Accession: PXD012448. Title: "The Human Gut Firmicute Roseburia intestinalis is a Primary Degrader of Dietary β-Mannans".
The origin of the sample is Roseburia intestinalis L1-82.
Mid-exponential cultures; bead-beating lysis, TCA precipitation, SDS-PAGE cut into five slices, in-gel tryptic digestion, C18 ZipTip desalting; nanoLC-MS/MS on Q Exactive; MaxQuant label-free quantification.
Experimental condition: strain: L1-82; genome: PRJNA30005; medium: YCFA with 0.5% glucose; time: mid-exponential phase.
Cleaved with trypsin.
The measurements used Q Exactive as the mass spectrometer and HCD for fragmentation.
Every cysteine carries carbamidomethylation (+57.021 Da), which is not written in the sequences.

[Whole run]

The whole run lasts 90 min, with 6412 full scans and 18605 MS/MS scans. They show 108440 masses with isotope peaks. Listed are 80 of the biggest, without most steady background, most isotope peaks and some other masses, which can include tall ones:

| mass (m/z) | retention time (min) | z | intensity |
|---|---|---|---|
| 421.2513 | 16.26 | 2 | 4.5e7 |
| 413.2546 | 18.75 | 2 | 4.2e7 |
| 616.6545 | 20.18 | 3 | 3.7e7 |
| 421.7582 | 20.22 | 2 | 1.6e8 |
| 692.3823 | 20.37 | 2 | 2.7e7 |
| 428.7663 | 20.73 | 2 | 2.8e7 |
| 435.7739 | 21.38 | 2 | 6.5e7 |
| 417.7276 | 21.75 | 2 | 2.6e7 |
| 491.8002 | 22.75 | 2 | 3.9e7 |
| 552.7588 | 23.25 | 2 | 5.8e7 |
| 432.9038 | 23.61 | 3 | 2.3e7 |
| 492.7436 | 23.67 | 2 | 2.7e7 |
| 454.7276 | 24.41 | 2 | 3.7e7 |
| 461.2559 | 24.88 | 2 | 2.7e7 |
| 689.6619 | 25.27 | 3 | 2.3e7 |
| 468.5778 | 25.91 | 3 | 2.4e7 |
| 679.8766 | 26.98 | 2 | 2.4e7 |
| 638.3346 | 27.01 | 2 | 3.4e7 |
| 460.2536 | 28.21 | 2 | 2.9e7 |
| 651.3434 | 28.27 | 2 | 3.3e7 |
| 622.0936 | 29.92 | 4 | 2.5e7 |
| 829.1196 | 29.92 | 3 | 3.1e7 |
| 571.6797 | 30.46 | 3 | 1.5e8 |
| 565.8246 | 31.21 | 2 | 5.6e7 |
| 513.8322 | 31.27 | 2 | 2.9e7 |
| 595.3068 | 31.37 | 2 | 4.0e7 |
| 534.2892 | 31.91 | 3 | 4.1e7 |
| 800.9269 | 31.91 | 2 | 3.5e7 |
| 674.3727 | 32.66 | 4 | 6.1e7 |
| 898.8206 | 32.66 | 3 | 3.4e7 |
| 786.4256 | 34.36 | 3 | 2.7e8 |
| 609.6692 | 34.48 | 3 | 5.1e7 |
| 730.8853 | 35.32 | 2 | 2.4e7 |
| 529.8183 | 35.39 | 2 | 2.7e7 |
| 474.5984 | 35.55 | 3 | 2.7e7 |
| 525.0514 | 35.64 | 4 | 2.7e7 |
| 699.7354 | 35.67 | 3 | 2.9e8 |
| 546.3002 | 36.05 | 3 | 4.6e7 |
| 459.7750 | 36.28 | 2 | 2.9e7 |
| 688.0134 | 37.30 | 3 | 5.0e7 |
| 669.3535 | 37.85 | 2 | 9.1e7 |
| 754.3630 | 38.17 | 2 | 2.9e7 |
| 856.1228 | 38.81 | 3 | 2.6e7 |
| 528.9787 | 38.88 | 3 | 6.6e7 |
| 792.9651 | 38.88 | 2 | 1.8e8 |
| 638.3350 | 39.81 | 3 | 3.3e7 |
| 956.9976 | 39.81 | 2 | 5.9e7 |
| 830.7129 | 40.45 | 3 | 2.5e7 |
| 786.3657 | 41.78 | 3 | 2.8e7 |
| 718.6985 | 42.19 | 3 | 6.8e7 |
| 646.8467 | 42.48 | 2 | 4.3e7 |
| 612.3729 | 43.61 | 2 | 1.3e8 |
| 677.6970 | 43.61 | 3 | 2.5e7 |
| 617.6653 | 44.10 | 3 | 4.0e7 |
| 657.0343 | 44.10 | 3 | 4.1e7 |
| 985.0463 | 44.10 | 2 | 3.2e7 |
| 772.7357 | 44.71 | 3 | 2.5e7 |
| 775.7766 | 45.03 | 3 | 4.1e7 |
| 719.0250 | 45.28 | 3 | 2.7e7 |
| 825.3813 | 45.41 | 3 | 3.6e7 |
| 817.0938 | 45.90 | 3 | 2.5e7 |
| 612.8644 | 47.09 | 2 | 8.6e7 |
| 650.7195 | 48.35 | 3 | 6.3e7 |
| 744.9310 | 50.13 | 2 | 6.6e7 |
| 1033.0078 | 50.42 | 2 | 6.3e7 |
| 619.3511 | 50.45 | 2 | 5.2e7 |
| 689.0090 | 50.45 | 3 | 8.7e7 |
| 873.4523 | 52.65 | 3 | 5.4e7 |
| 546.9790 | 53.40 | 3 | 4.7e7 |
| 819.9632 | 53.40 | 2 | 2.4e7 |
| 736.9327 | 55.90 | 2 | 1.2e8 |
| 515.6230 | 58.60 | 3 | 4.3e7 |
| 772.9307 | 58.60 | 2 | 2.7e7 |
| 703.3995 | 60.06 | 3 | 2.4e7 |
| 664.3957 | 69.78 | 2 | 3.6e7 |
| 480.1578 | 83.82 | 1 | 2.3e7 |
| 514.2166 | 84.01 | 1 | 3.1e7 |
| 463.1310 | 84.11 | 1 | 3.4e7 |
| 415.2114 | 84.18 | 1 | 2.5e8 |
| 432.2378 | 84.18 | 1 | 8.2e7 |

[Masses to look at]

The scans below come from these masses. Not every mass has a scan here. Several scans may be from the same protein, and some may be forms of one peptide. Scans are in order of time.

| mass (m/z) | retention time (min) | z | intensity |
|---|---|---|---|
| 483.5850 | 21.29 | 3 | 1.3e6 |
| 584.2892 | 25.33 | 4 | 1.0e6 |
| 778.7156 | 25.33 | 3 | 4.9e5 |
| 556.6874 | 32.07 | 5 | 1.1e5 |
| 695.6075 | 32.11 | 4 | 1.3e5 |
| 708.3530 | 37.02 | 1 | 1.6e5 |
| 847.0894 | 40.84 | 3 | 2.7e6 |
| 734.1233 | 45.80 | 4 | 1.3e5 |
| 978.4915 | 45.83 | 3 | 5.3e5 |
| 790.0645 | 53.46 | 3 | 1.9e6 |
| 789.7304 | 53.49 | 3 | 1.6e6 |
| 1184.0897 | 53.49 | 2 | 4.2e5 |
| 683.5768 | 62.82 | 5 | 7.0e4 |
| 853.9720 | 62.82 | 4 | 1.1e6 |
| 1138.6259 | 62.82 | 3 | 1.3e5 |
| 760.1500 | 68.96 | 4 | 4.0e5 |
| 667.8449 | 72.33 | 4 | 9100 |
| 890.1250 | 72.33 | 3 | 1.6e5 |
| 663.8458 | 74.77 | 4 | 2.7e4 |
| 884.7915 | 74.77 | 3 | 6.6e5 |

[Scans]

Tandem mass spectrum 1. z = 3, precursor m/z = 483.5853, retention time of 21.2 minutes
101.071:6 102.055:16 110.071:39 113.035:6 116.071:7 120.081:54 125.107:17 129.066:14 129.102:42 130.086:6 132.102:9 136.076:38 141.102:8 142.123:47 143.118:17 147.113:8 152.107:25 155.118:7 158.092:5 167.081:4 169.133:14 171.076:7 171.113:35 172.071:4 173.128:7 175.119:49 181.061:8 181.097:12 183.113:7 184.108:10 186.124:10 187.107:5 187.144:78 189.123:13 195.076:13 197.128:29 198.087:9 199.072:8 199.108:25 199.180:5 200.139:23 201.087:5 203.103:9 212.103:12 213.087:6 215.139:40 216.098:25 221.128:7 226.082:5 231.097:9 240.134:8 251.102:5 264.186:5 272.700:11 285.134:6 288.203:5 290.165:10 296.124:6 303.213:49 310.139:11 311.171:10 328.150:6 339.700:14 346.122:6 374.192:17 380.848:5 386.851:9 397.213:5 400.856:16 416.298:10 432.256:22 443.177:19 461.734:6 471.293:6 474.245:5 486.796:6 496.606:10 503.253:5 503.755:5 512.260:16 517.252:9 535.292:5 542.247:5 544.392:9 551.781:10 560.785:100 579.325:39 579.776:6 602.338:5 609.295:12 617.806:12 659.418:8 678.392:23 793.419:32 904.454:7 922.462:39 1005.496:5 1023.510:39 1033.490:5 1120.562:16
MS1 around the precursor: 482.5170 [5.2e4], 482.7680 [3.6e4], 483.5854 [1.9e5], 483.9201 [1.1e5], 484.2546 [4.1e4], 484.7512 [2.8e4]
Hits:
- LTNPTEDVFEKR (prob. 99%)
Peak annotations: imm(E) 102.055, imm(F) 120.081, y1-NH3 158.092, PT-CO internal 171.113, y1 175.119, PT-H2O internal 181.097, NP-CO internal 184.108, a2 187.144, b2-H2O 197.128, TN-H2O internal 198.087, PT internal 199.108, TE-CO internal 203.103, NP internal 212.103, TE-H2O internal 213.087, b2 215.139, TN internal 216.098, TE internal 231.097, y4++ 290.165, y2 303.213, PTE-H2O internal 310.139, b3-H2O 311.171, PTE internal 328.150, y5++ 339.700, TED internal 346.122, y9+++ 374.192, y6++ 397.213, y3 432.256, PTED internal 443.177, y7++ 461.734, y8-H2O++ 503.253, y8-H2O++ 13C 503.755, y8++ 512.260, PTEDV internal 542.247, y9-H2O++ 551.781, y9++ 560.785, y4 579.325, y10-NH3++ 609.295, y10++ 617.806, y5 678.392, y6 793.419, y7-H2O 904.454, y7 922.462, y8-H2O 1005.496, y8 1023.510, y9 1120.562

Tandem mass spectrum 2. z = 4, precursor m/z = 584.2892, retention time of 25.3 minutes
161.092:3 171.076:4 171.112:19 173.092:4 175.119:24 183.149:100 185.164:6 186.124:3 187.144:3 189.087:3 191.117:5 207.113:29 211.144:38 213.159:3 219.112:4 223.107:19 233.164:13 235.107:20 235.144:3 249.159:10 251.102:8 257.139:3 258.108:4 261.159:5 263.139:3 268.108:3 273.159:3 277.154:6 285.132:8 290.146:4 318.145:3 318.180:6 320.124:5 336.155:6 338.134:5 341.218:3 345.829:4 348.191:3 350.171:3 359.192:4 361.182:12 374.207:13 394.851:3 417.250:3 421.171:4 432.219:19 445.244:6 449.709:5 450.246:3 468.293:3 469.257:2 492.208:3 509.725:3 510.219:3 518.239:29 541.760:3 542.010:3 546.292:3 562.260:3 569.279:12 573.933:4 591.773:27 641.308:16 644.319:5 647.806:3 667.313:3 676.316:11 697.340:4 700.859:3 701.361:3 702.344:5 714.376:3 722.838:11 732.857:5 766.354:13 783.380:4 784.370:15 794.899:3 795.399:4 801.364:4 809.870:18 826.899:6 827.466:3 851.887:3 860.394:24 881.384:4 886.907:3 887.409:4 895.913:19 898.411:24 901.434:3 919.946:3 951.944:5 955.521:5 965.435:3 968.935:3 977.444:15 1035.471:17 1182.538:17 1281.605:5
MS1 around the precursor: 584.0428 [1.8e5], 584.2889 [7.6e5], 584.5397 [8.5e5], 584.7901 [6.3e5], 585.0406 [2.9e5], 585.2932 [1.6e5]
Hits:
- AVPIYATSSYVFHNSQHAADR (prob. 99%)
Peak annotations: TS-CO internal 161.092, TS-H2O internal 171.076, b2 171.112, AT internal 173.092, y1 175.119, PI-CO internal 183.149, TS internal 189.087, YA-CO internal 207.113, PI internal 211.144, SY-CO internal 223.107, YA internal 235.107, YV-CO internal 235.144, IY-CO internal 249.159, SY internal 251.102, FH-CO internal 257.139, AAD internal 258.108, YV internal 263.139, IY internal 277.154, FH internal 285.132, y2 290.146, YAT-H2O internal 318.145, SSY-H2O internal 320.124, YAT internal 336.155, SSY internal 338.134, y9+++ 345.829, IYA internal 348.191, SYV internal 350.171, y3 361.182, PIY internal 374.207, y10+++ 394.851, y4 432.219, PIYA internal 445.244, y8++ 449.709, y9-NH3++ 509.725, y9++ 518.239, y19++++ 541.760, y19++++ 13C 542.010, PIYAT internal 546.292, y5 569.279, y15+++ 573.933, y10++ 591.773, y11++ 641.308, y6 697.340, y12++ 722.838, y13++ 766.354, y7 784.370, y14-NH3++ 801.364, y14++ 809.870, y15-NH3++ 851.887, y15++ 860.394, y8-NH3 881.384, y16-H2O++ 886.907, y16-H2O++ 13C 887.409, y16++ 895.913, y8 898.411, y17-NH3++ 968.935, y17++ 977.444, y9 1035.471, y10 1182.538, y11 1281.605

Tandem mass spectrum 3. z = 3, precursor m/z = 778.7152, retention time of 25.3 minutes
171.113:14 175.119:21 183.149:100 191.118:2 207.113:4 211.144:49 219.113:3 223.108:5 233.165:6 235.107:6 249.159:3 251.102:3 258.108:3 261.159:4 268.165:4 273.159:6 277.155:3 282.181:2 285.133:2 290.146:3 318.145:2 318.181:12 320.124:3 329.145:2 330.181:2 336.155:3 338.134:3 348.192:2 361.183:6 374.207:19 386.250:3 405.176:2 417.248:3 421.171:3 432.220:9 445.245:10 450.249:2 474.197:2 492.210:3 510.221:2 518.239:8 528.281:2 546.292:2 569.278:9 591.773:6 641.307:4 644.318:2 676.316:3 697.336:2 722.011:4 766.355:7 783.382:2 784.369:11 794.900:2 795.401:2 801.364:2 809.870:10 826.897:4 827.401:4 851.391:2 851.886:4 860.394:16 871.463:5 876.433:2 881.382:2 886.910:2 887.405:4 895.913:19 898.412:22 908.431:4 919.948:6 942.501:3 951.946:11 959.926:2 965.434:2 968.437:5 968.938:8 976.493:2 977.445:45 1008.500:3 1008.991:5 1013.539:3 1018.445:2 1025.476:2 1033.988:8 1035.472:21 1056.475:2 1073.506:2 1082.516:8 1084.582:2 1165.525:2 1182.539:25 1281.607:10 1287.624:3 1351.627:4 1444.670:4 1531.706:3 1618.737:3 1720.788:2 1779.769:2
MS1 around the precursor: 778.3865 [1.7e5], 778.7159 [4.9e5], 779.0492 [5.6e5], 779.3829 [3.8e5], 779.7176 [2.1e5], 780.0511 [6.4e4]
The same neutral mass as scan 2, at another charge and at about the same time. The peaks in common include scan 2's y10++, y11, y11++, y13++, y14++, y15++, y16++ and y17++.
Hits:
- AVPIYATSSYVFHNSQHAADR (prob. 99%)
Peak annotations: b2 171.113, y1 175.119, PI-CO internal 183.149, YA-CO internal 207.113, PI internal 211.144, SY-CO internal 223.108, YA internal 235.107, IY-CO internal 249.159, SY internal 251.102, AAD internal 258.108, b3 268.165, IY internal 277.155, FH internal 285.133, y2 290.146, YAT-H2O internal 318.145, SSY-H2O internal 320.124, YAT internal 336.155, SSY internal 338.134, IYA internal 348.192, y3 361.183, PIY internal 374.207, y4 432.220, PIYA internal 445.245, y9++ 518.239, PIYAT internal 546.292, y5 569.278, y10++ 591.773, y11++ 641.307, y6 697.336, y19+++ 722.011, y13++ 766.355, y7 784.369, y14-NH3++ 801.364, y14++ 809.870, y15-H2O++ 851.391, y15-NH3++ 851.886, y15++ 860.394, y8-NH3 881.382, y16-H2O++ 886.910, y16-NH3++ 887.405, y16++ 895.913, y8 898.412, y17-H2O++ 968.437, y17-NH3++ 968.938, y17++ 977.445, y9-NH3 1018.445, y18-NH3++ 1025.476, y18++ 1033.988, y9 1035.472, y19-H2O++ 1073.506, y19++ 1082.516, y10 1182.539, y11 1281.607, y12 1444.670, y13 1531.706, y14 1618.737
Further peaks fit a co-eluting peptide: SSIGEAAAGSPVNLER, 2+, precursor 779.40. Ions: y3 417.248, y8 871.463, y9 942.501, y10 1013.539

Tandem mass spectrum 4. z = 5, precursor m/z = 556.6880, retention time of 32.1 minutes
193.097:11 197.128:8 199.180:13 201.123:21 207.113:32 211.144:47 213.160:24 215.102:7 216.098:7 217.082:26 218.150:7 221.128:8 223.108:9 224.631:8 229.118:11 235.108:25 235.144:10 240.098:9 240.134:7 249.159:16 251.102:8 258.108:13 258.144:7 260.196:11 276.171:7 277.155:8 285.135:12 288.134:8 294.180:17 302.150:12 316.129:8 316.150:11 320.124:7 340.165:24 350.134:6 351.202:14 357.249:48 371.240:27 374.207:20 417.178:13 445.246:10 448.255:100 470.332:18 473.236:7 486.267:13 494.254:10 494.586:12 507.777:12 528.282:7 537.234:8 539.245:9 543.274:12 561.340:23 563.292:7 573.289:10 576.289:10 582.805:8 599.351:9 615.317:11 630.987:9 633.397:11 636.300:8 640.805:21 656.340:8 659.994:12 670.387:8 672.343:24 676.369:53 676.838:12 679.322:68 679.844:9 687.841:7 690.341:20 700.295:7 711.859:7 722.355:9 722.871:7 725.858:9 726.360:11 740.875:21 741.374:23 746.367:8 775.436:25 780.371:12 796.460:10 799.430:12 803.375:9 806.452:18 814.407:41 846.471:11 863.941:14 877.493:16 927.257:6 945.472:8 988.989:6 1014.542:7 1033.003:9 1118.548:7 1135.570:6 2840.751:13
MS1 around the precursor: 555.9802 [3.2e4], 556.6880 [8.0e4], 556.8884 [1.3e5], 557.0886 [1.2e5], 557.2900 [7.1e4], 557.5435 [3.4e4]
Against scan 2, the neutral mass is about 445.28 Da heavier. Moved by the same mass, divided by the ion's charge: that scan's y3 to 806.452 (y7 here), y4 to 877.493 (y8 here), y5 to 1014.542 (y9 here), y8++ to 672.343 (y12++ here), y9++ to 740.875 (y13++ here).
Hits:
- AVPIYATSSYVFHNSQHAADRFGLK (prob. 99%)
Peak annotations: y2 260.196, y13+++ 494.254, y13+++ 13C 494.586, y9++ 507.777, y14+++ 543.274, y10-NH3++ 563.292, y11++ 615.317, y12++ 672.343, y19+++ 722.355, y13++ 740.875, y13++ 13C 741.374, y7 806.452, y14++ 814.407, y15++ 863.941, y8 877.493, y16++ 945.472, y17++ 988.989, y9 1014.542, y20++ 1118.548

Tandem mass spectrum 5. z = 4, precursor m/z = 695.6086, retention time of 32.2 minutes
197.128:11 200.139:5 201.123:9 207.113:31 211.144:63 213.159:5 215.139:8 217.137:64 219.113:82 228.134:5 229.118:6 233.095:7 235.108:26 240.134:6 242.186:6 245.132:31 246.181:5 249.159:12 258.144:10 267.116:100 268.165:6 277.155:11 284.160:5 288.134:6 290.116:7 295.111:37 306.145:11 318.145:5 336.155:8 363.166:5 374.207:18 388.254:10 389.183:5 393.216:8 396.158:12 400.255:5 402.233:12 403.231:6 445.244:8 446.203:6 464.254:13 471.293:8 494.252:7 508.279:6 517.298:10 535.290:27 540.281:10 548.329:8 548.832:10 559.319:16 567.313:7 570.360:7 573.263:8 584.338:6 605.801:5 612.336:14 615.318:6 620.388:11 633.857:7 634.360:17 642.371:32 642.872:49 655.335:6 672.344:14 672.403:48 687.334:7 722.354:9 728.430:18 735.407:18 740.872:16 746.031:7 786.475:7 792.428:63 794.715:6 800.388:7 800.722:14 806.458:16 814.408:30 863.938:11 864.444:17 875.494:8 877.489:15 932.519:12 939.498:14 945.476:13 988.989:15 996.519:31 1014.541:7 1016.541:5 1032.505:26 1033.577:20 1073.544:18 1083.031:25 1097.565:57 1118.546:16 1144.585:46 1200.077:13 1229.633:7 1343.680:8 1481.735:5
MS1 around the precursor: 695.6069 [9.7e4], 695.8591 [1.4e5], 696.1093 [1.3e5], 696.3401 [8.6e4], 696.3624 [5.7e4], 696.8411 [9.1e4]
Same neutral mass as scan 4, in a different charge state and at about the same time. The peaks in common include that scan's y13++, y13+++, y14++, y15++, y16++, y17++, y19+++ and y20++.
Hits:
- AVPIYATSSYVFHNSQHAADRFGLK (prob. 99%)
Peak annotations: y2-H2O 242.186, b3 268.165, YAT-H2O internal 318.145, YAT internal 336.155, PIY internal 374.207, PIYA internal 445.244, y13+++ 494.252, y11++ 615.318, y5 620.388, y12++ 672.344, y19+++ 722.354, y6 735.407, y13++ 740.872, y20+++ 746.031, y21+++ 800.388, y21+++ 13C 800.722, y7 806.458, y14++ 814.408, y15++ 863.938, y15++ 13C 864.444, y8 877.489, y16++ 945.476, y17++ 988.989, y9 1014.541, y18++ 1032.505, y19++ 1083.031, y20++ 1118.546, y21++ 1200.077, y11 1229.633, y12 1343.680
Further peaks fit a co-eluting peptide: YMTGFGTVAAM(ox)VK, 2+, precursor 696.34. Ions: y2 246.181, b2 295.111, y3 393.216, b3 396.158, y4 464.254, y5 535.290, y6 634.360, y8 792.428, y9 939.498, y10 996.519, y11 1097.565

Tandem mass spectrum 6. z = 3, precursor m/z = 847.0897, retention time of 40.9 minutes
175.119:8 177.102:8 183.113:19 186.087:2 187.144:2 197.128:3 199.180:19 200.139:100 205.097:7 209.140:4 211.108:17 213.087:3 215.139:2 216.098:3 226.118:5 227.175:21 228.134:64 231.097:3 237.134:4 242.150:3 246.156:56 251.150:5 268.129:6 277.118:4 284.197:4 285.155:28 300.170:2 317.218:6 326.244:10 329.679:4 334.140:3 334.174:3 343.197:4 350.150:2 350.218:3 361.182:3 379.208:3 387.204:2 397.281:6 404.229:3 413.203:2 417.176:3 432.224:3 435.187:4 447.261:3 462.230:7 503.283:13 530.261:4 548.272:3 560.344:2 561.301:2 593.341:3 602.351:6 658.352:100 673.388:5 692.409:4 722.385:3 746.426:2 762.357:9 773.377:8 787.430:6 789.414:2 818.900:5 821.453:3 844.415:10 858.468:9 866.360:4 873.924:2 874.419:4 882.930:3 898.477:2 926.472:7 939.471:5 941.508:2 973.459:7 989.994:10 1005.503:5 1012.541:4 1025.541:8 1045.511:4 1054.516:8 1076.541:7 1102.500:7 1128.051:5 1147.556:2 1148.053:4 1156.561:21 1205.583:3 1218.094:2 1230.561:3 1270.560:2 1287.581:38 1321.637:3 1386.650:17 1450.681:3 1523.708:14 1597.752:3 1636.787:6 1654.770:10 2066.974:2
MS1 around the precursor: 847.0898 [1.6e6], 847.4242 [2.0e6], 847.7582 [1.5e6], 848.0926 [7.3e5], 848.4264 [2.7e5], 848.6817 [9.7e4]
Hits:
- NLGFETLQLHVGQEEADPVTDAR (prob. 99%)
Peak annotations: y1 175.119, GF-CO internal 177.102, GQ internal 186.087, TL-CO internal 187.144, PV internal 197.128, a2 200.139, GF internal 205.097, HV-CO internal 209.140, b2-NH3 211.108, DP internal 213.087, TL internal 215.139, b2 228.134, ET internal 231.097, HV internal 237.134, LQ internal 242.150, y2 246.156, LH internal 251.150, b3-NH3 268.129, FE internal 277.118, b3 285.155, y6++ 329.679, GFE internal 334.140, TLQ internal 343.197, LHV internal 350.218, y3 361.182, QLH internal 379.208, a4 404.229, DPVT internal 413.203, b4 432.224, GFET internal 435.187, y4 462.230, y5 561.301, y6 658.352, y14++ 762.357, y7 773.377, y15++ 818.900, y8 844.415, y16-H2O++ 873.924, y16-NH3++ 874.419, y16++ 882.930, y17++ 939.471, y9 973.459, y19-H2O++ 1045.511, y19++ 1054.516, y10 1102.500, y20++ 1128.051, b21++ 1147.556, y21-NH3++ 1148.053, y21++ 1156.561, y11 1230.561, y12-NH3 1270.560, y12 1287.581, y13 1386.650, y14 1523.708, y15 1636.787
Further peaks fit a co-eluting peptide: IIVAYWSQTGNTEAM(ox)ANAVGEGIK, 3+, precursor 847.09. Ions: b2 227.175, y3 317.218, b3 326.244, b4 397.281, y5 503.283, b5 560.344, y6 602.351, y7 673.388, b6 746.426, y8 787.430, y9 858.468, y10 1005.503, y11 1076.541, y12 1205.583

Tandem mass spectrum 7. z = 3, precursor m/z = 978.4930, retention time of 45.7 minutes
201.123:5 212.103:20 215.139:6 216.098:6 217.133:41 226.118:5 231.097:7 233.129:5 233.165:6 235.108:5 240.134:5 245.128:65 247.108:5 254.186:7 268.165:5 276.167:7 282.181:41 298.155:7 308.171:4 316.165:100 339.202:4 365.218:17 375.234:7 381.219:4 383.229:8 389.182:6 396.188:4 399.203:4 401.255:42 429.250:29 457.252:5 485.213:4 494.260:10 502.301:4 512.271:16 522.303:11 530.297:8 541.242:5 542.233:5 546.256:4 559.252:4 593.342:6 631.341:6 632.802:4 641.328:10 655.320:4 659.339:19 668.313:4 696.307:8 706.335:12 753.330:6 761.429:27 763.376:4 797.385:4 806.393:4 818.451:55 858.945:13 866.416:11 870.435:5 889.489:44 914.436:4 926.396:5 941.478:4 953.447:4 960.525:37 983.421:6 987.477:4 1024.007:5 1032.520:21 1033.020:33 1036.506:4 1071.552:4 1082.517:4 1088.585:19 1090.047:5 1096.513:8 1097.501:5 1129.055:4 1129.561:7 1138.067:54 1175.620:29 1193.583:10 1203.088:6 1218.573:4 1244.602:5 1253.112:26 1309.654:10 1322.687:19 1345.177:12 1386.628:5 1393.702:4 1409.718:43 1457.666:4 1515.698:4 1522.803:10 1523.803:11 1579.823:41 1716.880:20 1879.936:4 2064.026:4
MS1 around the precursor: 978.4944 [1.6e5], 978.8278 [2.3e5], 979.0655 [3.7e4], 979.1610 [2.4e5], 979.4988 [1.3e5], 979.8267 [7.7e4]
Hits:
- FPAITEPNPSYHGISFSQAAGPAAFVTR (prob. 99%)
Peak annotations: IS internal 201.123, PN internal 212.103, IT internal 215.139, SQ internal 216.098, a2 217.133, AGP internal 226.118, TE internal 231.097, SF internal 235.108, PAA internal 240.134, b2 245.128, y2 276.167, PAI internal 282.181, b3-H2O 298.155, HGI internal 308.171, b3 316.165, y3 375.234, y7++ 381.219, PAIT internal 383.229, PNPS internal 396.188, a4 401.255, b4 429.250, PSYH internal 485.213, a5 502.301, PAITE internal 512.271, y4 522.303, b5 530.297, PSYHG internal 542.233, PNPSY internal 559.252, y5 593.342, a6 631.341, b6-H2O 641.328, PSYHGI internal 655.320, b6 659.339, PNPSYH internal 696.307, b13++ 706.335, y7 761.429, b15-H2O++ 797.385, b15++ 806.393, y8 818.451, y17++ 858.945, b8 870.435, y9 889.489, b17-H2O++ 914.436, y10 960.525, b18++ 987.477, y20-NH3++ 1024.007, y20++ 1032.520, y20++ 13C 1033.020, b10-H2O 1036.506, y11-NH3 1071.552, y11 1088.585, y22-H2O++ 1129.055, y22-NH3++ 1129.561, y22++ 1138.067, y12 1175.620, y23-H2O++ 1193.583, y24-NH3++ 1244.602, y24++ 1253.112, y25++ 1309.654, y13 1322.687, y26++ 1345.177, y27++ 1393.702, y14 1409.718, y15 1522.803, y15 13C 1523.803, y16 1579.823, y17 1716.880, y18 1879.936, y20 2064.026

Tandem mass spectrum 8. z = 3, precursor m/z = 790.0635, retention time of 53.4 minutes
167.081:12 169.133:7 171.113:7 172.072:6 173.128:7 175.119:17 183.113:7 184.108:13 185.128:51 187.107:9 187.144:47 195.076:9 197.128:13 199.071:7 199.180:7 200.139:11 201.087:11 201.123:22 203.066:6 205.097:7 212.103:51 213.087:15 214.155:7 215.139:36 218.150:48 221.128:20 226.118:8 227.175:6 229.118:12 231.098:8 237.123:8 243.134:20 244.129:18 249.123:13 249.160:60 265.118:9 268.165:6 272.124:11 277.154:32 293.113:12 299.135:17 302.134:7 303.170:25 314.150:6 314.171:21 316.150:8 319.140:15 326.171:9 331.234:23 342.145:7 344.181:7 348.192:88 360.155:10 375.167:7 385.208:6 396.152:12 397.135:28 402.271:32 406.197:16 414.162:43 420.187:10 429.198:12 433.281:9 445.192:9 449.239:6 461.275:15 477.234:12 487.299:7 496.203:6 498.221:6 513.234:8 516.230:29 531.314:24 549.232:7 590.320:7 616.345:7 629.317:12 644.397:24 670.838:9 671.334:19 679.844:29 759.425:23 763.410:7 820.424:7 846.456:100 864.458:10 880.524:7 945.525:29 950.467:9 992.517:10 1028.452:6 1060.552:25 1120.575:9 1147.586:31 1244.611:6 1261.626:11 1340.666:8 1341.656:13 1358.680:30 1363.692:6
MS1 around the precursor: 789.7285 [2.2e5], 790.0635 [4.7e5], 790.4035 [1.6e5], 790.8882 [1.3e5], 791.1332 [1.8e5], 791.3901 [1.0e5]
Hits:
- ALYIETFGNPNSDVSDIEAIAK isolated at M+1 (prob. 95%)
- ALYIETFGN(deam)PNSDVSDIEAIAK (prob. 5%)
Peak annotations for the first candidate: GN internal 172.072, NP-CO internal 184.108, b2 185.128, VS internal 187.107, y2-H2O 200.139, EA internal 201.087, y2-NH3 201.123, SD internal 203.066, FG internal 205.097, NP internal 212.103, ET-H2O internal 213.087, IE-CO internal 215.139, y2 218.150, TF-CO internal 221.128, DI internal 229.118, ET internal 231.098, IE internal 243.134, TF internal 249.123, LY-CO internal 249.160, LY internal 277.154, PNS internal 299.135, SDV internal 302.134, IEA internal 314.171, SDI internal 316.150, FGN internal 319.140, IET-H2O internal 326.171, y3 331.234, IET internal 344.181, b3 348.192, EAIA internal 385.208, y4 402.271, YIE internal 406.197, PNSD internal 414.162, TFGN internal 420.187, DIEA internal 429.198, a4 433.281, SDIE internal 445.192, b4 461.275, PNSDV internal 513.234, y5 531.314, b5 590.320, y6 644.397, y13-H2O++ 670.838, y13-NH3++ 671.334, y13++ 679.844, y7 759.425, b7-H2O 820.424, y8 846.456, y9 945.525, y10 1060.552, y11 1147.586, y12-NH3 1244.611, y12 1261.626, y13-H2O 1340.666, y13-NH3 1341.656, y13 1358.680

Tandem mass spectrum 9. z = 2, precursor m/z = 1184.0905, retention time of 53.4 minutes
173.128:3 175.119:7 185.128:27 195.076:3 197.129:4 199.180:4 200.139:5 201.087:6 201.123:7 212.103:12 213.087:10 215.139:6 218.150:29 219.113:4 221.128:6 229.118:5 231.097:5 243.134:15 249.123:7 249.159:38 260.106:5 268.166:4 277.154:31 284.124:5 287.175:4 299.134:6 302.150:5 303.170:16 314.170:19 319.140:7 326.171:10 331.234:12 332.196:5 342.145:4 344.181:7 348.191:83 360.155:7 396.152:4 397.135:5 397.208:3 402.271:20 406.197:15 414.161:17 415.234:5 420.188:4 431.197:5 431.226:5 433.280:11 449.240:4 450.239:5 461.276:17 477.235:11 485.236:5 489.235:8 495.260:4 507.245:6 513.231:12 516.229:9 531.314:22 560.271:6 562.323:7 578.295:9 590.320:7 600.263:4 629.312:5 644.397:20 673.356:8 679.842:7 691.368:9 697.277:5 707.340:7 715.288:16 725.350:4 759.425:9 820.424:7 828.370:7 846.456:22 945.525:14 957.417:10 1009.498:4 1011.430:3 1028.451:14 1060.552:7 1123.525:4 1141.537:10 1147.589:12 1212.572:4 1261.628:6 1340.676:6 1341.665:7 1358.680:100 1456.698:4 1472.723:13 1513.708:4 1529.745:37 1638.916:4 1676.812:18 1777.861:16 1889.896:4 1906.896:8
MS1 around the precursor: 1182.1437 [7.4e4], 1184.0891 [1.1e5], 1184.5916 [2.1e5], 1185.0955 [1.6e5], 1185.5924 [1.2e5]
Hits:
- ALYIETFGNPNSDVSDIEAIAK (prob. 99%)
Peak annotations: b2 185.128, y2-H2O 200.139, EA internal 201.087, y2-NH3 201.123, NP internal 212.103, ET-H2O internal 213.087, IE-CO internal 215.139, y2 218.150, TF-CO internal 221.128, DI internal 229.118, ET internal 231.097, IE internal 243.134, TF internal 249.123, LY-CO internal 249.159, LY internal 277.154, PNS internal 299.134, IEA internal 314.170, FGN internal 319.140, IET-H2O internal 326.171, y3 331.234, IET internal 344.181, b3 348.191, y4 402.271, YIE internal 406.197, PNSD internal 414.161, TFGN internal 420.188, a4 433.280, b4 461.276, YIET internal 507.245, PNSDV internal 513.231, y5 531.314, a5 562.323, b5 590.320, PNSDVS internal 600.263, y6 644.397, b6-H2O 673.356, y13++ 679.842, b6 691.368, y7 759.425, b7-H2O 820.424, y8 846.456, y9 945.525, b9 1009.498, y10 1060.552, y11 1147.589, y12 1261.628, y13-H2O 1340.676, y13-NH3 1341.665, y13 1358.680, y14 1472.723, y15 1529.745, y16 1676.812, y17 1777.861, y18 1906.896

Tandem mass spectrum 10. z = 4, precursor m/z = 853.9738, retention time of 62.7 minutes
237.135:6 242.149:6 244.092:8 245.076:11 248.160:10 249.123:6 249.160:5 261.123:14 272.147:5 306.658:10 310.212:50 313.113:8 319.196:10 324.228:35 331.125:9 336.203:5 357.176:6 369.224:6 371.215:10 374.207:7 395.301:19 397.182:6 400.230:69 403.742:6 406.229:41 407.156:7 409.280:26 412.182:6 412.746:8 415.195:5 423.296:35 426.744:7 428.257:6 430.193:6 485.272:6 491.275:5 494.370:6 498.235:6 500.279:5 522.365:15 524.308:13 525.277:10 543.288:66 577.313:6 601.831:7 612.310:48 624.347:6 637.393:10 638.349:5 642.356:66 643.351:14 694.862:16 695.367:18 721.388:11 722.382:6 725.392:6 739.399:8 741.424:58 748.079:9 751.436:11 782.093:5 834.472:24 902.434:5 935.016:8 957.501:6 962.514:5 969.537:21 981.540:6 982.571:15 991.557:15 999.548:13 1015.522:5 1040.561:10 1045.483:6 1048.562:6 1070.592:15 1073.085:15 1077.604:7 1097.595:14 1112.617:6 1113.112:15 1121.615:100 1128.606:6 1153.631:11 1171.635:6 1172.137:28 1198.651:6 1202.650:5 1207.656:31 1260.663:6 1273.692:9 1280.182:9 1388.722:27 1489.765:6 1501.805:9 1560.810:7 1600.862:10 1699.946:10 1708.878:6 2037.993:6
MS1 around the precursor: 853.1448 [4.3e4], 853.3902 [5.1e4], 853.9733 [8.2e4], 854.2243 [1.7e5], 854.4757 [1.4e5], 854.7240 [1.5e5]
Hits:
- IPLVVDNTFATPYLLRPIEYGADIVVHSATK (prob. 95%)
Peak annotations: VH internal 237.135, GAD internal 244.092, y2 248.160, TF internal 249.123, PY internal 261.123, y5++ 272.147, PLV internal 310.212, DNT-H2O internal 313.113, y3 319.196, b3 324.228, DNT internal 331.125, VVH internal 336.203, GADI internal 357.176, y7++ 371.215, PYL internal 374.207, a4 395.301, HSAT internal 397.182, y4 406.229, YGAD internal 407.156, PLVV internal 409.280, b4 423.296, VDNT internal 430.193, y9++ 485.272, a5 494.370, b5 522.365, PLVVD internal 524.308, y5-H2O 525.277, y5 543.288, y6-H2O 624.347, b6 637.393, PLVVDN internal 638.349, y6 642.356, y7 741.424, y20+++ 748.079, b7 751.436, b8-H2O 834.472, y17++ 935.016, y9 969.537, b9-H2O 981.540, y18++ 991.557, b9 999.548, b10 1070.592, y19++ 1073.085, y11 1097.595, y20-H2O++ 1112.617, y20-H2O++ 13C 1113.112, y20++ 1121.615, b11-H2O 1153.631, b11 1171.635, y21++ 1172.137, y22-H2O++ 1198.651, y22++ 1207.656, y12 1260.663, b23++ 1280.182

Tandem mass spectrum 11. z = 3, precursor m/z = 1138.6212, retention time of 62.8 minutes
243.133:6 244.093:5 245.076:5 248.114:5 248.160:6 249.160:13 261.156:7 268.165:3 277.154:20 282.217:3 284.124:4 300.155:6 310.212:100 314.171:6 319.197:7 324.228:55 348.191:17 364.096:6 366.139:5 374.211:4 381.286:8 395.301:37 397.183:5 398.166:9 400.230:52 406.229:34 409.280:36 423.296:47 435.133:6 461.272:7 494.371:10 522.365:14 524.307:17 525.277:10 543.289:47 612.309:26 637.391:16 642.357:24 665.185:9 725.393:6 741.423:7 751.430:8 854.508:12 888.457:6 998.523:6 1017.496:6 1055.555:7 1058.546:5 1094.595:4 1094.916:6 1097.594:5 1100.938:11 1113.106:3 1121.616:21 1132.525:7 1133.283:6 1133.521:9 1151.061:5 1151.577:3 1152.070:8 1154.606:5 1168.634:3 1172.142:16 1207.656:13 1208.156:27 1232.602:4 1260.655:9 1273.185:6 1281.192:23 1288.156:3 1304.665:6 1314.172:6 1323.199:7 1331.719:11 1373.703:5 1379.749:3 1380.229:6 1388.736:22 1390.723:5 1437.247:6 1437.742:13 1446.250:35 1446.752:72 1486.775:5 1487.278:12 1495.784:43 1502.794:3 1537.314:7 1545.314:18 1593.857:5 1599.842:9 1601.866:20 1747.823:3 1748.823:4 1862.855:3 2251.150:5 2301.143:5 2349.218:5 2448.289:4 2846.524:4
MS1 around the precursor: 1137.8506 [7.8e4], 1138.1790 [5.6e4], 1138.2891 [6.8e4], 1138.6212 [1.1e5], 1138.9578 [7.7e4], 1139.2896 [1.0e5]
Hits:
- IPLVVDNTFATPYLLRPIEYGADIVVHSATK isolated at M+1 (prob. 99%)
Peak annotations: IE internal 243.133, GAD internal 244.093, y2 248.160, YL-CO internal 249.160, YL internal 277.154, ADI internal 300.155, PLV internal 310.212, VVD internal 314.171, y3 319.197, b3 324.228, a4 395.301, HSAT internal 397.183, y4 406.229, PLVV internal 409.280, b4 423.296, a5 494.371, b5 522.365, PLVVD internal 524.307, y5-H2O 525.277, y5 543.289, b6 637.391, y6 642.357, y7 741.423, b7 751.430, y8 854.508, y11 1097.594, y20-NH3++ 1113.106, y20++ 1121.616, b11-NH3 1154.606, y21++ 1172.142, y22++ 1207.656, y22++ 13C 1208.156, y12 1260.655, y23++ 1281.192, y24-NH3++ 1323.199, y24++ 1331.719, y25-NH3++ 1380.229, y25++ 1388.736, y26-H2O++ 1437.247, y26-NH3++ 1437.742, y26++ 1446.250, y26++ 13C 1446.752, y27-H2O++ 1486.775, y27-NH3++ 1487.278, y27++ 1495.784, y14 1502.794, y28++ 1545.314, y15 1599.842, y29++ 1601.866

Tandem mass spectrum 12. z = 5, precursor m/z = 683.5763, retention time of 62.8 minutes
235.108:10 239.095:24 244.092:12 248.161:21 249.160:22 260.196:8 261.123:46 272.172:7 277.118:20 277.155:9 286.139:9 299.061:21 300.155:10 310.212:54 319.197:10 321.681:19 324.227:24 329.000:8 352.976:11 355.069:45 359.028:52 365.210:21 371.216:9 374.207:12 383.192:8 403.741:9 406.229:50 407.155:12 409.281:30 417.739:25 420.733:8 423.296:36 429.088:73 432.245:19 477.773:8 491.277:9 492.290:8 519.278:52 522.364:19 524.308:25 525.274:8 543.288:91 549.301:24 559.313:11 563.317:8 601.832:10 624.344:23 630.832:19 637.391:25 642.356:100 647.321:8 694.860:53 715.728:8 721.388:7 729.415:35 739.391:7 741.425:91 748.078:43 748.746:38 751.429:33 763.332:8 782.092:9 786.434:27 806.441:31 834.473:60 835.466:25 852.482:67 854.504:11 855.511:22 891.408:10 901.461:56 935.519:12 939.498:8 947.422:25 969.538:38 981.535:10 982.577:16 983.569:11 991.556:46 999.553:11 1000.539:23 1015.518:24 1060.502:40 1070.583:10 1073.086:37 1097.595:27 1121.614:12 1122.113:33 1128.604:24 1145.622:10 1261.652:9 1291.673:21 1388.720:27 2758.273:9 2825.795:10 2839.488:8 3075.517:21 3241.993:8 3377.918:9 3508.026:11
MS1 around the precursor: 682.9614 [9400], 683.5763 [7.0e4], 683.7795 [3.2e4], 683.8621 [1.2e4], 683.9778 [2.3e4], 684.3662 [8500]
Hits:
- IPLVVDNTFATPYLLRPIEYGADIVVHSATK isolated at M+1 (prob. 98%)
Peak annotations: GAD internal 244.092, y2 248.161, YL-CO internal 249.160, PY internal 261.123, YL internal 277.155, ADI internal 300.155, PLV internal 310.212, y3 319.197, y6++ 321.681, b3 324.227, y7++ 371.216, PYL internal 374.207, y4 406.229, YGAD internal 407.155, PLVV internal 409.281, b4 423.296, b5 522.364, PLVVD internal 524.308, y5-H2O 525.274, y5 543.288, y11++ 549.301, y6-H2O 624.344, y12++ 630.832, b6 637.391, y6 642.356, y19+++ 715.728, y7 741.425, y20+++ 748.078, b7 751.429, b8-H2O 834.473, b8 852.482, y8 854.504, y8 13C 855.511, y9 969.538, b9-H2O 981.535, y18++ 991.556, b9 999.553, b10 1070.583, y19++ 1073.086, y11 1097.595, y20++ 1121.614, y20++ 13C 1122.113

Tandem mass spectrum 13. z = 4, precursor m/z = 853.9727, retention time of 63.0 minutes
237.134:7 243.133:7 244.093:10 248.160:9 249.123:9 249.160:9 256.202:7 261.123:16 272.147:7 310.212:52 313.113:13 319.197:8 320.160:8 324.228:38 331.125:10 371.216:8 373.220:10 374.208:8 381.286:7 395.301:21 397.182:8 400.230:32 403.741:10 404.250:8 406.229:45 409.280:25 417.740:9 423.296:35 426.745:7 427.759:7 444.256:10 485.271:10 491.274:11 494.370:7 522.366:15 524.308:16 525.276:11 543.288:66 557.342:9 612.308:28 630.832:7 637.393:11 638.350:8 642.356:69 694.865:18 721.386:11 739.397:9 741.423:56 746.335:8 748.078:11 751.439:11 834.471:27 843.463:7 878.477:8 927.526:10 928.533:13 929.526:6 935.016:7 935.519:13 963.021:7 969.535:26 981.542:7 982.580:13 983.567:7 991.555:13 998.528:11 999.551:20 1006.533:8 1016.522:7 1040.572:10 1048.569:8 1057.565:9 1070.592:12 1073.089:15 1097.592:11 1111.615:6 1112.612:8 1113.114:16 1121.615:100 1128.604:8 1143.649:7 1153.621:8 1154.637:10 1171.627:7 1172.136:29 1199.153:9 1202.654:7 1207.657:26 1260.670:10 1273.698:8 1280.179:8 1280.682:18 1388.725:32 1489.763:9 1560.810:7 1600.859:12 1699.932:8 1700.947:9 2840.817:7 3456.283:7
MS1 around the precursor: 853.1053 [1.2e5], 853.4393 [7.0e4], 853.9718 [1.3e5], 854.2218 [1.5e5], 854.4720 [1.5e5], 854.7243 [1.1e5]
The same precursor as scan 10 and at about the same time. Recurring here: that scan's y11, y17++, y18++, y19++, y20++, y20+++, y21++ and y22++.
Hits:
- IPLVVDNTFATPYLLRPIEYGADIVVHSATK (prob. 98%)
Peak annotations: VH internal 237.134, IE internal 243.133, GAD internal 244.093, y2 248.160, TF internal 249.123, PY internal 261.123, y5++ 272.147, PLV internal 310.212, DNT-H2O internal 313.113, y3 319.197, TFA internal 320.160, b3 324.228, DNT internal 331.125, y7++ 371.216, PYL internal 374.208, a4 395.301, HSAT internal 397.182, y4 406.229, PLVV internal 409.280, b4 423.296, y8++ 427.759, y9++ 485.271, a5 494.370, b5 522.366, PLVVD internal 524.308, y5-H2O 525.276, y5 543.288, y12++ 630.832, b6 637.393, PLVVDN internal 638.350, y6 642.356, y7 741.423, y20+++ 748.078, b7 751.439, b8-H2O 834.471, y16++ 878.477, y17++ 935.016, y17++ 13C 935.519, y9 969.535, b9-H2O 981.542, y18++ 991.555, b9 999.551, y10 1040.572, b10 1070.592, y19++ 1073.089, y11 1097.592, y20-H2O++ 1112.612, y20-H2O++ 13C 1113.114, y20++ 1121.615, b11-H2O 1153.621, b11 1171.627, y21++ 1172.136, y22-NH3++ 1199.153, y22++ 1207.657, b23++ 1280.179, b23++ 13C 1280.682, y25++ 1388.725

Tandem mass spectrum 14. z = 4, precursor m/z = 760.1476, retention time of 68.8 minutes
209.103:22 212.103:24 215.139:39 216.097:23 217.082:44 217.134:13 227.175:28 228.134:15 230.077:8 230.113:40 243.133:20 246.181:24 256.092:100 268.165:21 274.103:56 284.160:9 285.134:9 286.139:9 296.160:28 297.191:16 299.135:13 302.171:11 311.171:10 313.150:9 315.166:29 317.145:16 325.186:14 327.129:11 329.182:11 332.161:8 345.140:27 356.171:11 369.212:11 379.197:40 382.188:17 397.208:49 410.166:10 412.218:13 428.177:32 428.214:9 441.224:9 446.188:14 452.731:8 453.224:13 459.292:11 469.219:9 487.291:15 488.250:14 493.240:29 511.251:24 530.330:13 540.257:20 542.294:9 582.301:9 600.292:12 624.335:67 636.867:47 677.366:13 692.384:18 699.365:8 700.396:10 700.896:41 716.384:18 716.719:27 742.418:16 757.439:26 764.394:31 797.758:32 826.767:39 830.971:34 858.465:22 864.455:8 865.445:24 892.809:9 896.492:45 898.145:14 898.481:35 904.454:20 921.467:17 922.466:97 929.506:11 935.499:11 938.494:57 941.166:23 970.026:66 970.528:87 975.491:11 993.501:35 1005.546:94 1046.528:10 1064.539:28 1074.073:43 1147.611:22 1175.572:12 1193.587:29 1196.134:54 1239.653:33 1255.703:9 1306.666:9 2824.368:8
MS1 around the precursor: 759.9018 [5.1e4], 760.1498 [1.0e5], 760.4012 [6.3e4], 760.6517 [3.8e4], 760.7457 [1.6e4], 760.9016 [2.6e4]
Hits:
- DTGATISPFHAFMFLQGLETLSLRVER isolated at M+1 (prob. 99%)
Peak annotations: TGA-H2O internal 212.103, b2 217.082, TGA internal 230.113, b3-H2O 256.092, b3 274.103, TIS-H2O internal 284.160, TIS internal 302.171, a4 317.145, b4-H2O 327.129, SPF internal 332.161, b4 345.140, FHA internal 356.171, PFH internal 382.188, b5-H2O 428.177, QGLE internal 428.214, b5 446.188, PFHA internal 453.224, SPFH internal 469.219, y8++ 487.291, PFHAF internal 600.292, y11++ 636.867, y12-NH3++ 692.384, y12++ 700.896, y18+++ 716.384, y18+++ 13C 716.719, y6-NH3 742.418, y13++ 757.439, y20+++ 797.758, y21+++ 826.767, y14++ 830.971, y15++ 896.492, y23+++ 898.145, y23+++ 13C 898.481, y16++ 970.026, y16++ 13C 970.528, y17++ 1005.546, y18++ 1074.073, y19++ 1147.611, y20++ 1196.134, y21++ 1239.653, y11-NH3 1255.703

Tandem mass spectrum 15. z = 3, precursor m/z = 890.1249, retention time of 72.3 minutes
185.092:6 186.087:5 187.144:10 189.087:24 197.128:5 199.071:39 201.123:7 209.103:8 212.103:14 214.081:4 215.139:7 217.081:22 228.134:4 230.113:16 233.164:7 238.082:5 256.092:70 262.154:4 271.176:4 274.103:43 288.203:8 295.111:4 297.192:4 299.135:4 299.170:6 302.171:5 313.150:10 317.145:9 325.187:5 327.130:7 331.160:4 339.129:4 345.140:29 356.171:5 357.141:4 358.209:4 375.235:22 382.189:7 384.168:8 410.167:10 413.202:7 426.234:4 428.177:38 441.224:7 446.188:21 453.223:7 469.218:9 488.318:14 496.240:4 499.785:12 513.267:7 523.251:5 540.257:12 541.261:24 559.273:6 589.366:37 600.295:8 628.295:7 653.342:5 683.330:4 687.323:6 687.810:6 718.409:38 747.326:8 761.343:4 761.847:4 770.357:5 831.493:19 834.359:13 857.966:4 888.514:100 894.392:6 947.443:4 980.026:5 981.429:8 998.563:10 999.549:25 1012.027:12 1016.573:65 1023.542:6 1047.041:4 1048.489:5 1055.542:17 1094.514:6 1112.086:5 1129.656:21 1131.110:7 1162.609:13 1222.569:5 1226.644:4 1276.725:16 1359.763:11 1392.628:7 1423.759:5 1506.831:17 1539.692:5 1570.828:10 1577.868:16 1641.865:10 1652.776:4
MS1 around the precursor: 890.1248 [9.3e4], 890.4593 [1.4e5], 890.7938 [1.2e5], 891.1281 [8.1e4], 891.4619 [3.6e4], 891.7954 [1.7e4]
Hits:
- DTGATISPFHAFM(ox)FLQGLETLSLR (prob. 99%)
Peak annotations: SP internal 185.092, QG internal 186.087, TI-CO internal 187.144, a2 189.087, TI-H2O internal 197.128, b2-H2O 199.071, IS internal 201.123, HA internal 209.103, TGA-H2O internal 212.103, TI internal 215.139, b2 217.081, TGA internal 230.113, b3-H2O 256.092, y2-NH3 271.176, b3 274.103, y2 288.203, FM(ox) internal 295.111, LQG internal 299.170, TIS internal 302.171, a4 317.145, b4-H2O 327.130, TGAT internal 331.160, b4 345.140, FHA internal 356.171, y3-NH3 358.209, y3 375.235, PFH internal 382.189, b5-H2O 428.177, b5 446.188, PFHA internal 453.223, SPFH internal 469.218, y4 488.318, y9-H2O++ 499.785, b6-H2O 541.261, b6 559.273, y5 589.366, PFHAF internal 600.295, b7-H2O 628.295, b13-H2O++ 687.810, y6 718.409, PFHAFM(ox) internal 747.326, b14-H2O++ 761.343, b14-H2O++ 13C 761.847, b14++ 770.357, y7 831.493, y8 888.514, y17-CH4SO++ 980.026, y9-H2O 998.563, y9-NH3 999.549, y17++ 1012.027, y9 1016.573, y18-CH4SO++ 1023.542, y18++ 1055.542, y19++ 1112.086, y10 1129.656, y20++ 1162.609, y22++ 1226.644, y11 1276.725, y12-CH4SO 1359.763, b13 1392.628, y12 1423.759, y13-CH4SO 1506.831, b14 1539.692, y13 1570.828, y14-CH4SO 1577.868, y14 1641.865, b15 1652.776

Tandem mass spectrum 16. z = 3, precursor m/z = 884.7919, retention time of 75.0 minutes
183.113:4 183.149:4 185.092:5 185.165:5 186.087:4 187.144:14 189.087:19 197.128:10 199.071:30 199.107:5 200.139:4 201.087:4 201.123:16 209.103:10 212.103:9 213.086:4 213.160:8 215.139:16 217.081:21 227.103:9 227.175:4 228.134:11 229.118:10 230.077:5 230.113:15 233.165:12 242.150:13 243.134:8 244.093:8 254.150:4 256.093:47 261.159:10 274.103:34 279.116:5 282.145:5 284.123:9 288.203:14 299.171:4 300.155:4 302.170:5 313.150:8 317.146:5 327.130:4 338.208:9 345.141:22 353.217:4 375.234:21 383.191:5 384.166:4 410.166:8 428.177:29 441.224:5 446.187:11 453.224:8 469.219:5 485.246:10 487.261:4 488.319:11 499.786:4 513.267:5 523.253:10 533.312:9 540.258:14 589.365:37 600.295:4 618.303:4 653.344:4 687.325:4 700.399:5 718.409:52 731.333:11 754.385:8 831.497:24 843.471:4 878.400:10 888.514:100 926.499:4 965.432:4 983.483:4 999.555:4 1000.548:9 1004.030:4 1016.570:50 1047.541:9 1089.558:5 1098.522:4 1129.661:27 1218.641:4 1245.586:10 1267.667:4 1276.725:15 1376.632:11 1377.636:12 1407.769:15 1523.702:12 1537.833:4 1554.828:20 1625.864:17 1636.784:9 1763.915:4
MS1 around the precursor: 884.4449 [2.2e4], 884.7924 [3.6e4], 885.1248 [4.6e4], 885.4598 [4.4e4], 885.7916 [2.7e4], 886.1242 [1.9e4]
Compared with scan 15, this peptide measures about 16.00 Da lighter. Recurring here: scan 15's y4, y5, y6, y7, y8, y9, y10 and y11. Moved by the same mass: that scan's b13 to 1376.632, b14 to 1523.702, b15 to 1636.784, y12 to 1407.769, y13 to 1554.828.
Hits:
- DTGATISPFHAFMFLQGLETLSLR (prob. 99%)
Peak annotations: IS-H2O internal 183.113, SP internal 185.092, QG internal 186.087, TI-CO internal 187.144, a2 189.087, TI-H2O internal 197.128, b2-H2O 199.071, IS internal 201.123, HA internal 209.103, TGA-H2O internal 212.103, TI internal 215.139, b2 217.081, TGA internal 230.113, FL-CO internal 233.165, LQ internal 242.150, LE internal 243.134, b3-H2O 256.093, FL internal 261.159, b3 274.103, FM internal 279.116, GLE-H2O internal 282.145, y2 288.203, LQG internal 299.171, GLE internal 300.155, TIS internal 302.170, a4 317.146, b4-H2O 327.130, b4 345.141, y3 375.234, b5-H2O 428.177, b5 446.187, PFHA internal 453.224, SPFH internal 469.219, y4 488.319, y9-H2O++ 499.786, y5 589.365, PFHAF internal 600.295, y6-H2O 700.399, y6 718.409, PFHAFM internal 731.333, y7 831.497, y8 888.514, y9-NH3 999.555, y17++ 1004.030, y9 1016.570, y18++ 1047.541, b11 1098.522, y10 1129.661, y22++ 1218.641, b12 1245.586, y11 1276.725, b13 1376.632, b13 13C 1377.636, y12 1407.769, b14 1523.702, y13 1554.828, y14 1625.864, b15 1636.784

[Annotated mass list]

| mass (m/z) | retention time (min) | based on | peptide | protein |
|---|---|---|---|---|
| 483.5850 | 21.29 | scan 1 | LTNPTEDVFEKR | L-methionine gamma-lyase (C7GAZ7) |
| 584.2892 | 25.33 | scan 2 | AVPIYATSSYVFHNSQHAADR | L-methionine gamma-lyase (C7GAZ7) |
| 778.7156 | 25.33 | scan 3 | AVPIYATSSYVFHNSQHAADR | L-methionine gamma-lyase (C7GAZ7) |
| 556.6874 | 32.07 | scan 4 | AVPIYATSSYVFHNSQHAADRFGLK | L-methionine gamma-lyase (C7GAZ7) |
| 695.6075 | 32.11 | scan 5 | AVPIYATSSYVFHNSQHAADRFGLK | L-methionine gamma-lyase (C7GAZ7) |
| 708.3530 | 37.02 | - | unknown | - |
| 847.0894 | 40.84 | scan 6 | NLGFETLQLHVGQEEADPVTDAR | L-methionine gamma-lyase (C7GAZ7) |
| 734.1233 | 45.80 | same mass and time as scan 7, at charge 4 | FPAITEPNPSYHGISFSQAAGPAAFVTR | L-methionine gamma-lyase (C7GAZ7) |
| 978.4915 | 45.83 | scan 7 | FPAITEPNPSYHGISFSQAAGPAAFVTR | L-methionine gamma-lyase (C7GAZ7) |
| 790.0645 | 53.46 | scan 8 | ALYIETFGNPNSDVSDIEAIAK isolated at M+1 | L-methionine gamma-lyase (C7GAZ7) |
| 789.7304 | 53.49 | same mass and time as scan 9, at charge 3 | ALYIETFGNPNSDVSDIEAIAK | L-methionine gamma-lyase (C7GAZ7) |
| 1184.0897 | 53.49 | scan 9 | ALYIETFGNPNSDVSDIEAIAK | L-methionine gamma-lyase (C7GAZ7) |
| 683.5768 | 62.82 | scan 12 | IPLVVDNTFATPYLLRPIEYGADIVVHSATK isolated at M+1 | L-methionine gamma-lyase (C7GAZ7) |
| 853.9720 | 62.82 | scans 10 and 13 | IPLVVDNTFATPYLLRPIEYGADIVVHSATK | L-methionine gamma-lyase (C7GAZ7) |
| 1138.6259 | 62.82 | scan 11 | IPLVVDNTFATPYLLRPIEYGADIVVHSATK isolated at M+1 | L-methionine gamma-lyase (C7GAZ7) |
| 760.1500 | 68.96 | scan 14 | DTGATISPFHAFMFLQGLETLSLRVER isolated at M+1 | L-methionine gamma-lyase (C7GAZ7) |
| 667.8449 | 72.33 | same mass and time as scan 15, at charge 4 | DTGATISPFHAFM(ox)FLQGLETLSLR | L-methionine gamma-lyase (C7GAZ7) |
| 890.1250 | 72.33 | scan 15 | DTGATISPFHAFM(ox)FLQGLETLSLR | L-methionine gamma-lyase (C7GAZ7) |
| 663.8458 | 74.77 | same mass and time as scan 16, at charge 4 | DTGATISPFHAFMFLQGLETLSLR | L-methionine gamma-lyase (C7GAZ7) |
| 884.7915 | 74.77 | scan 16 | DTGATISPFHAFMFLQGLETLSLR | L-methionine gamma-lyase (C7GAZ7) |

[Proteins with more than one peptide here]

- Scans 1, 2, 3, 4, 5, 6, 7, 8, 9, 10, 11, 12, 13, 14, 15 and 16: 9 peptides of L-methionine gamma-lyase (mgl_2, C7GAZ7). These scans cover residues 10-57, 66-77, 157-178, 185-215, 242-269 and 277-303 of its 435 residues.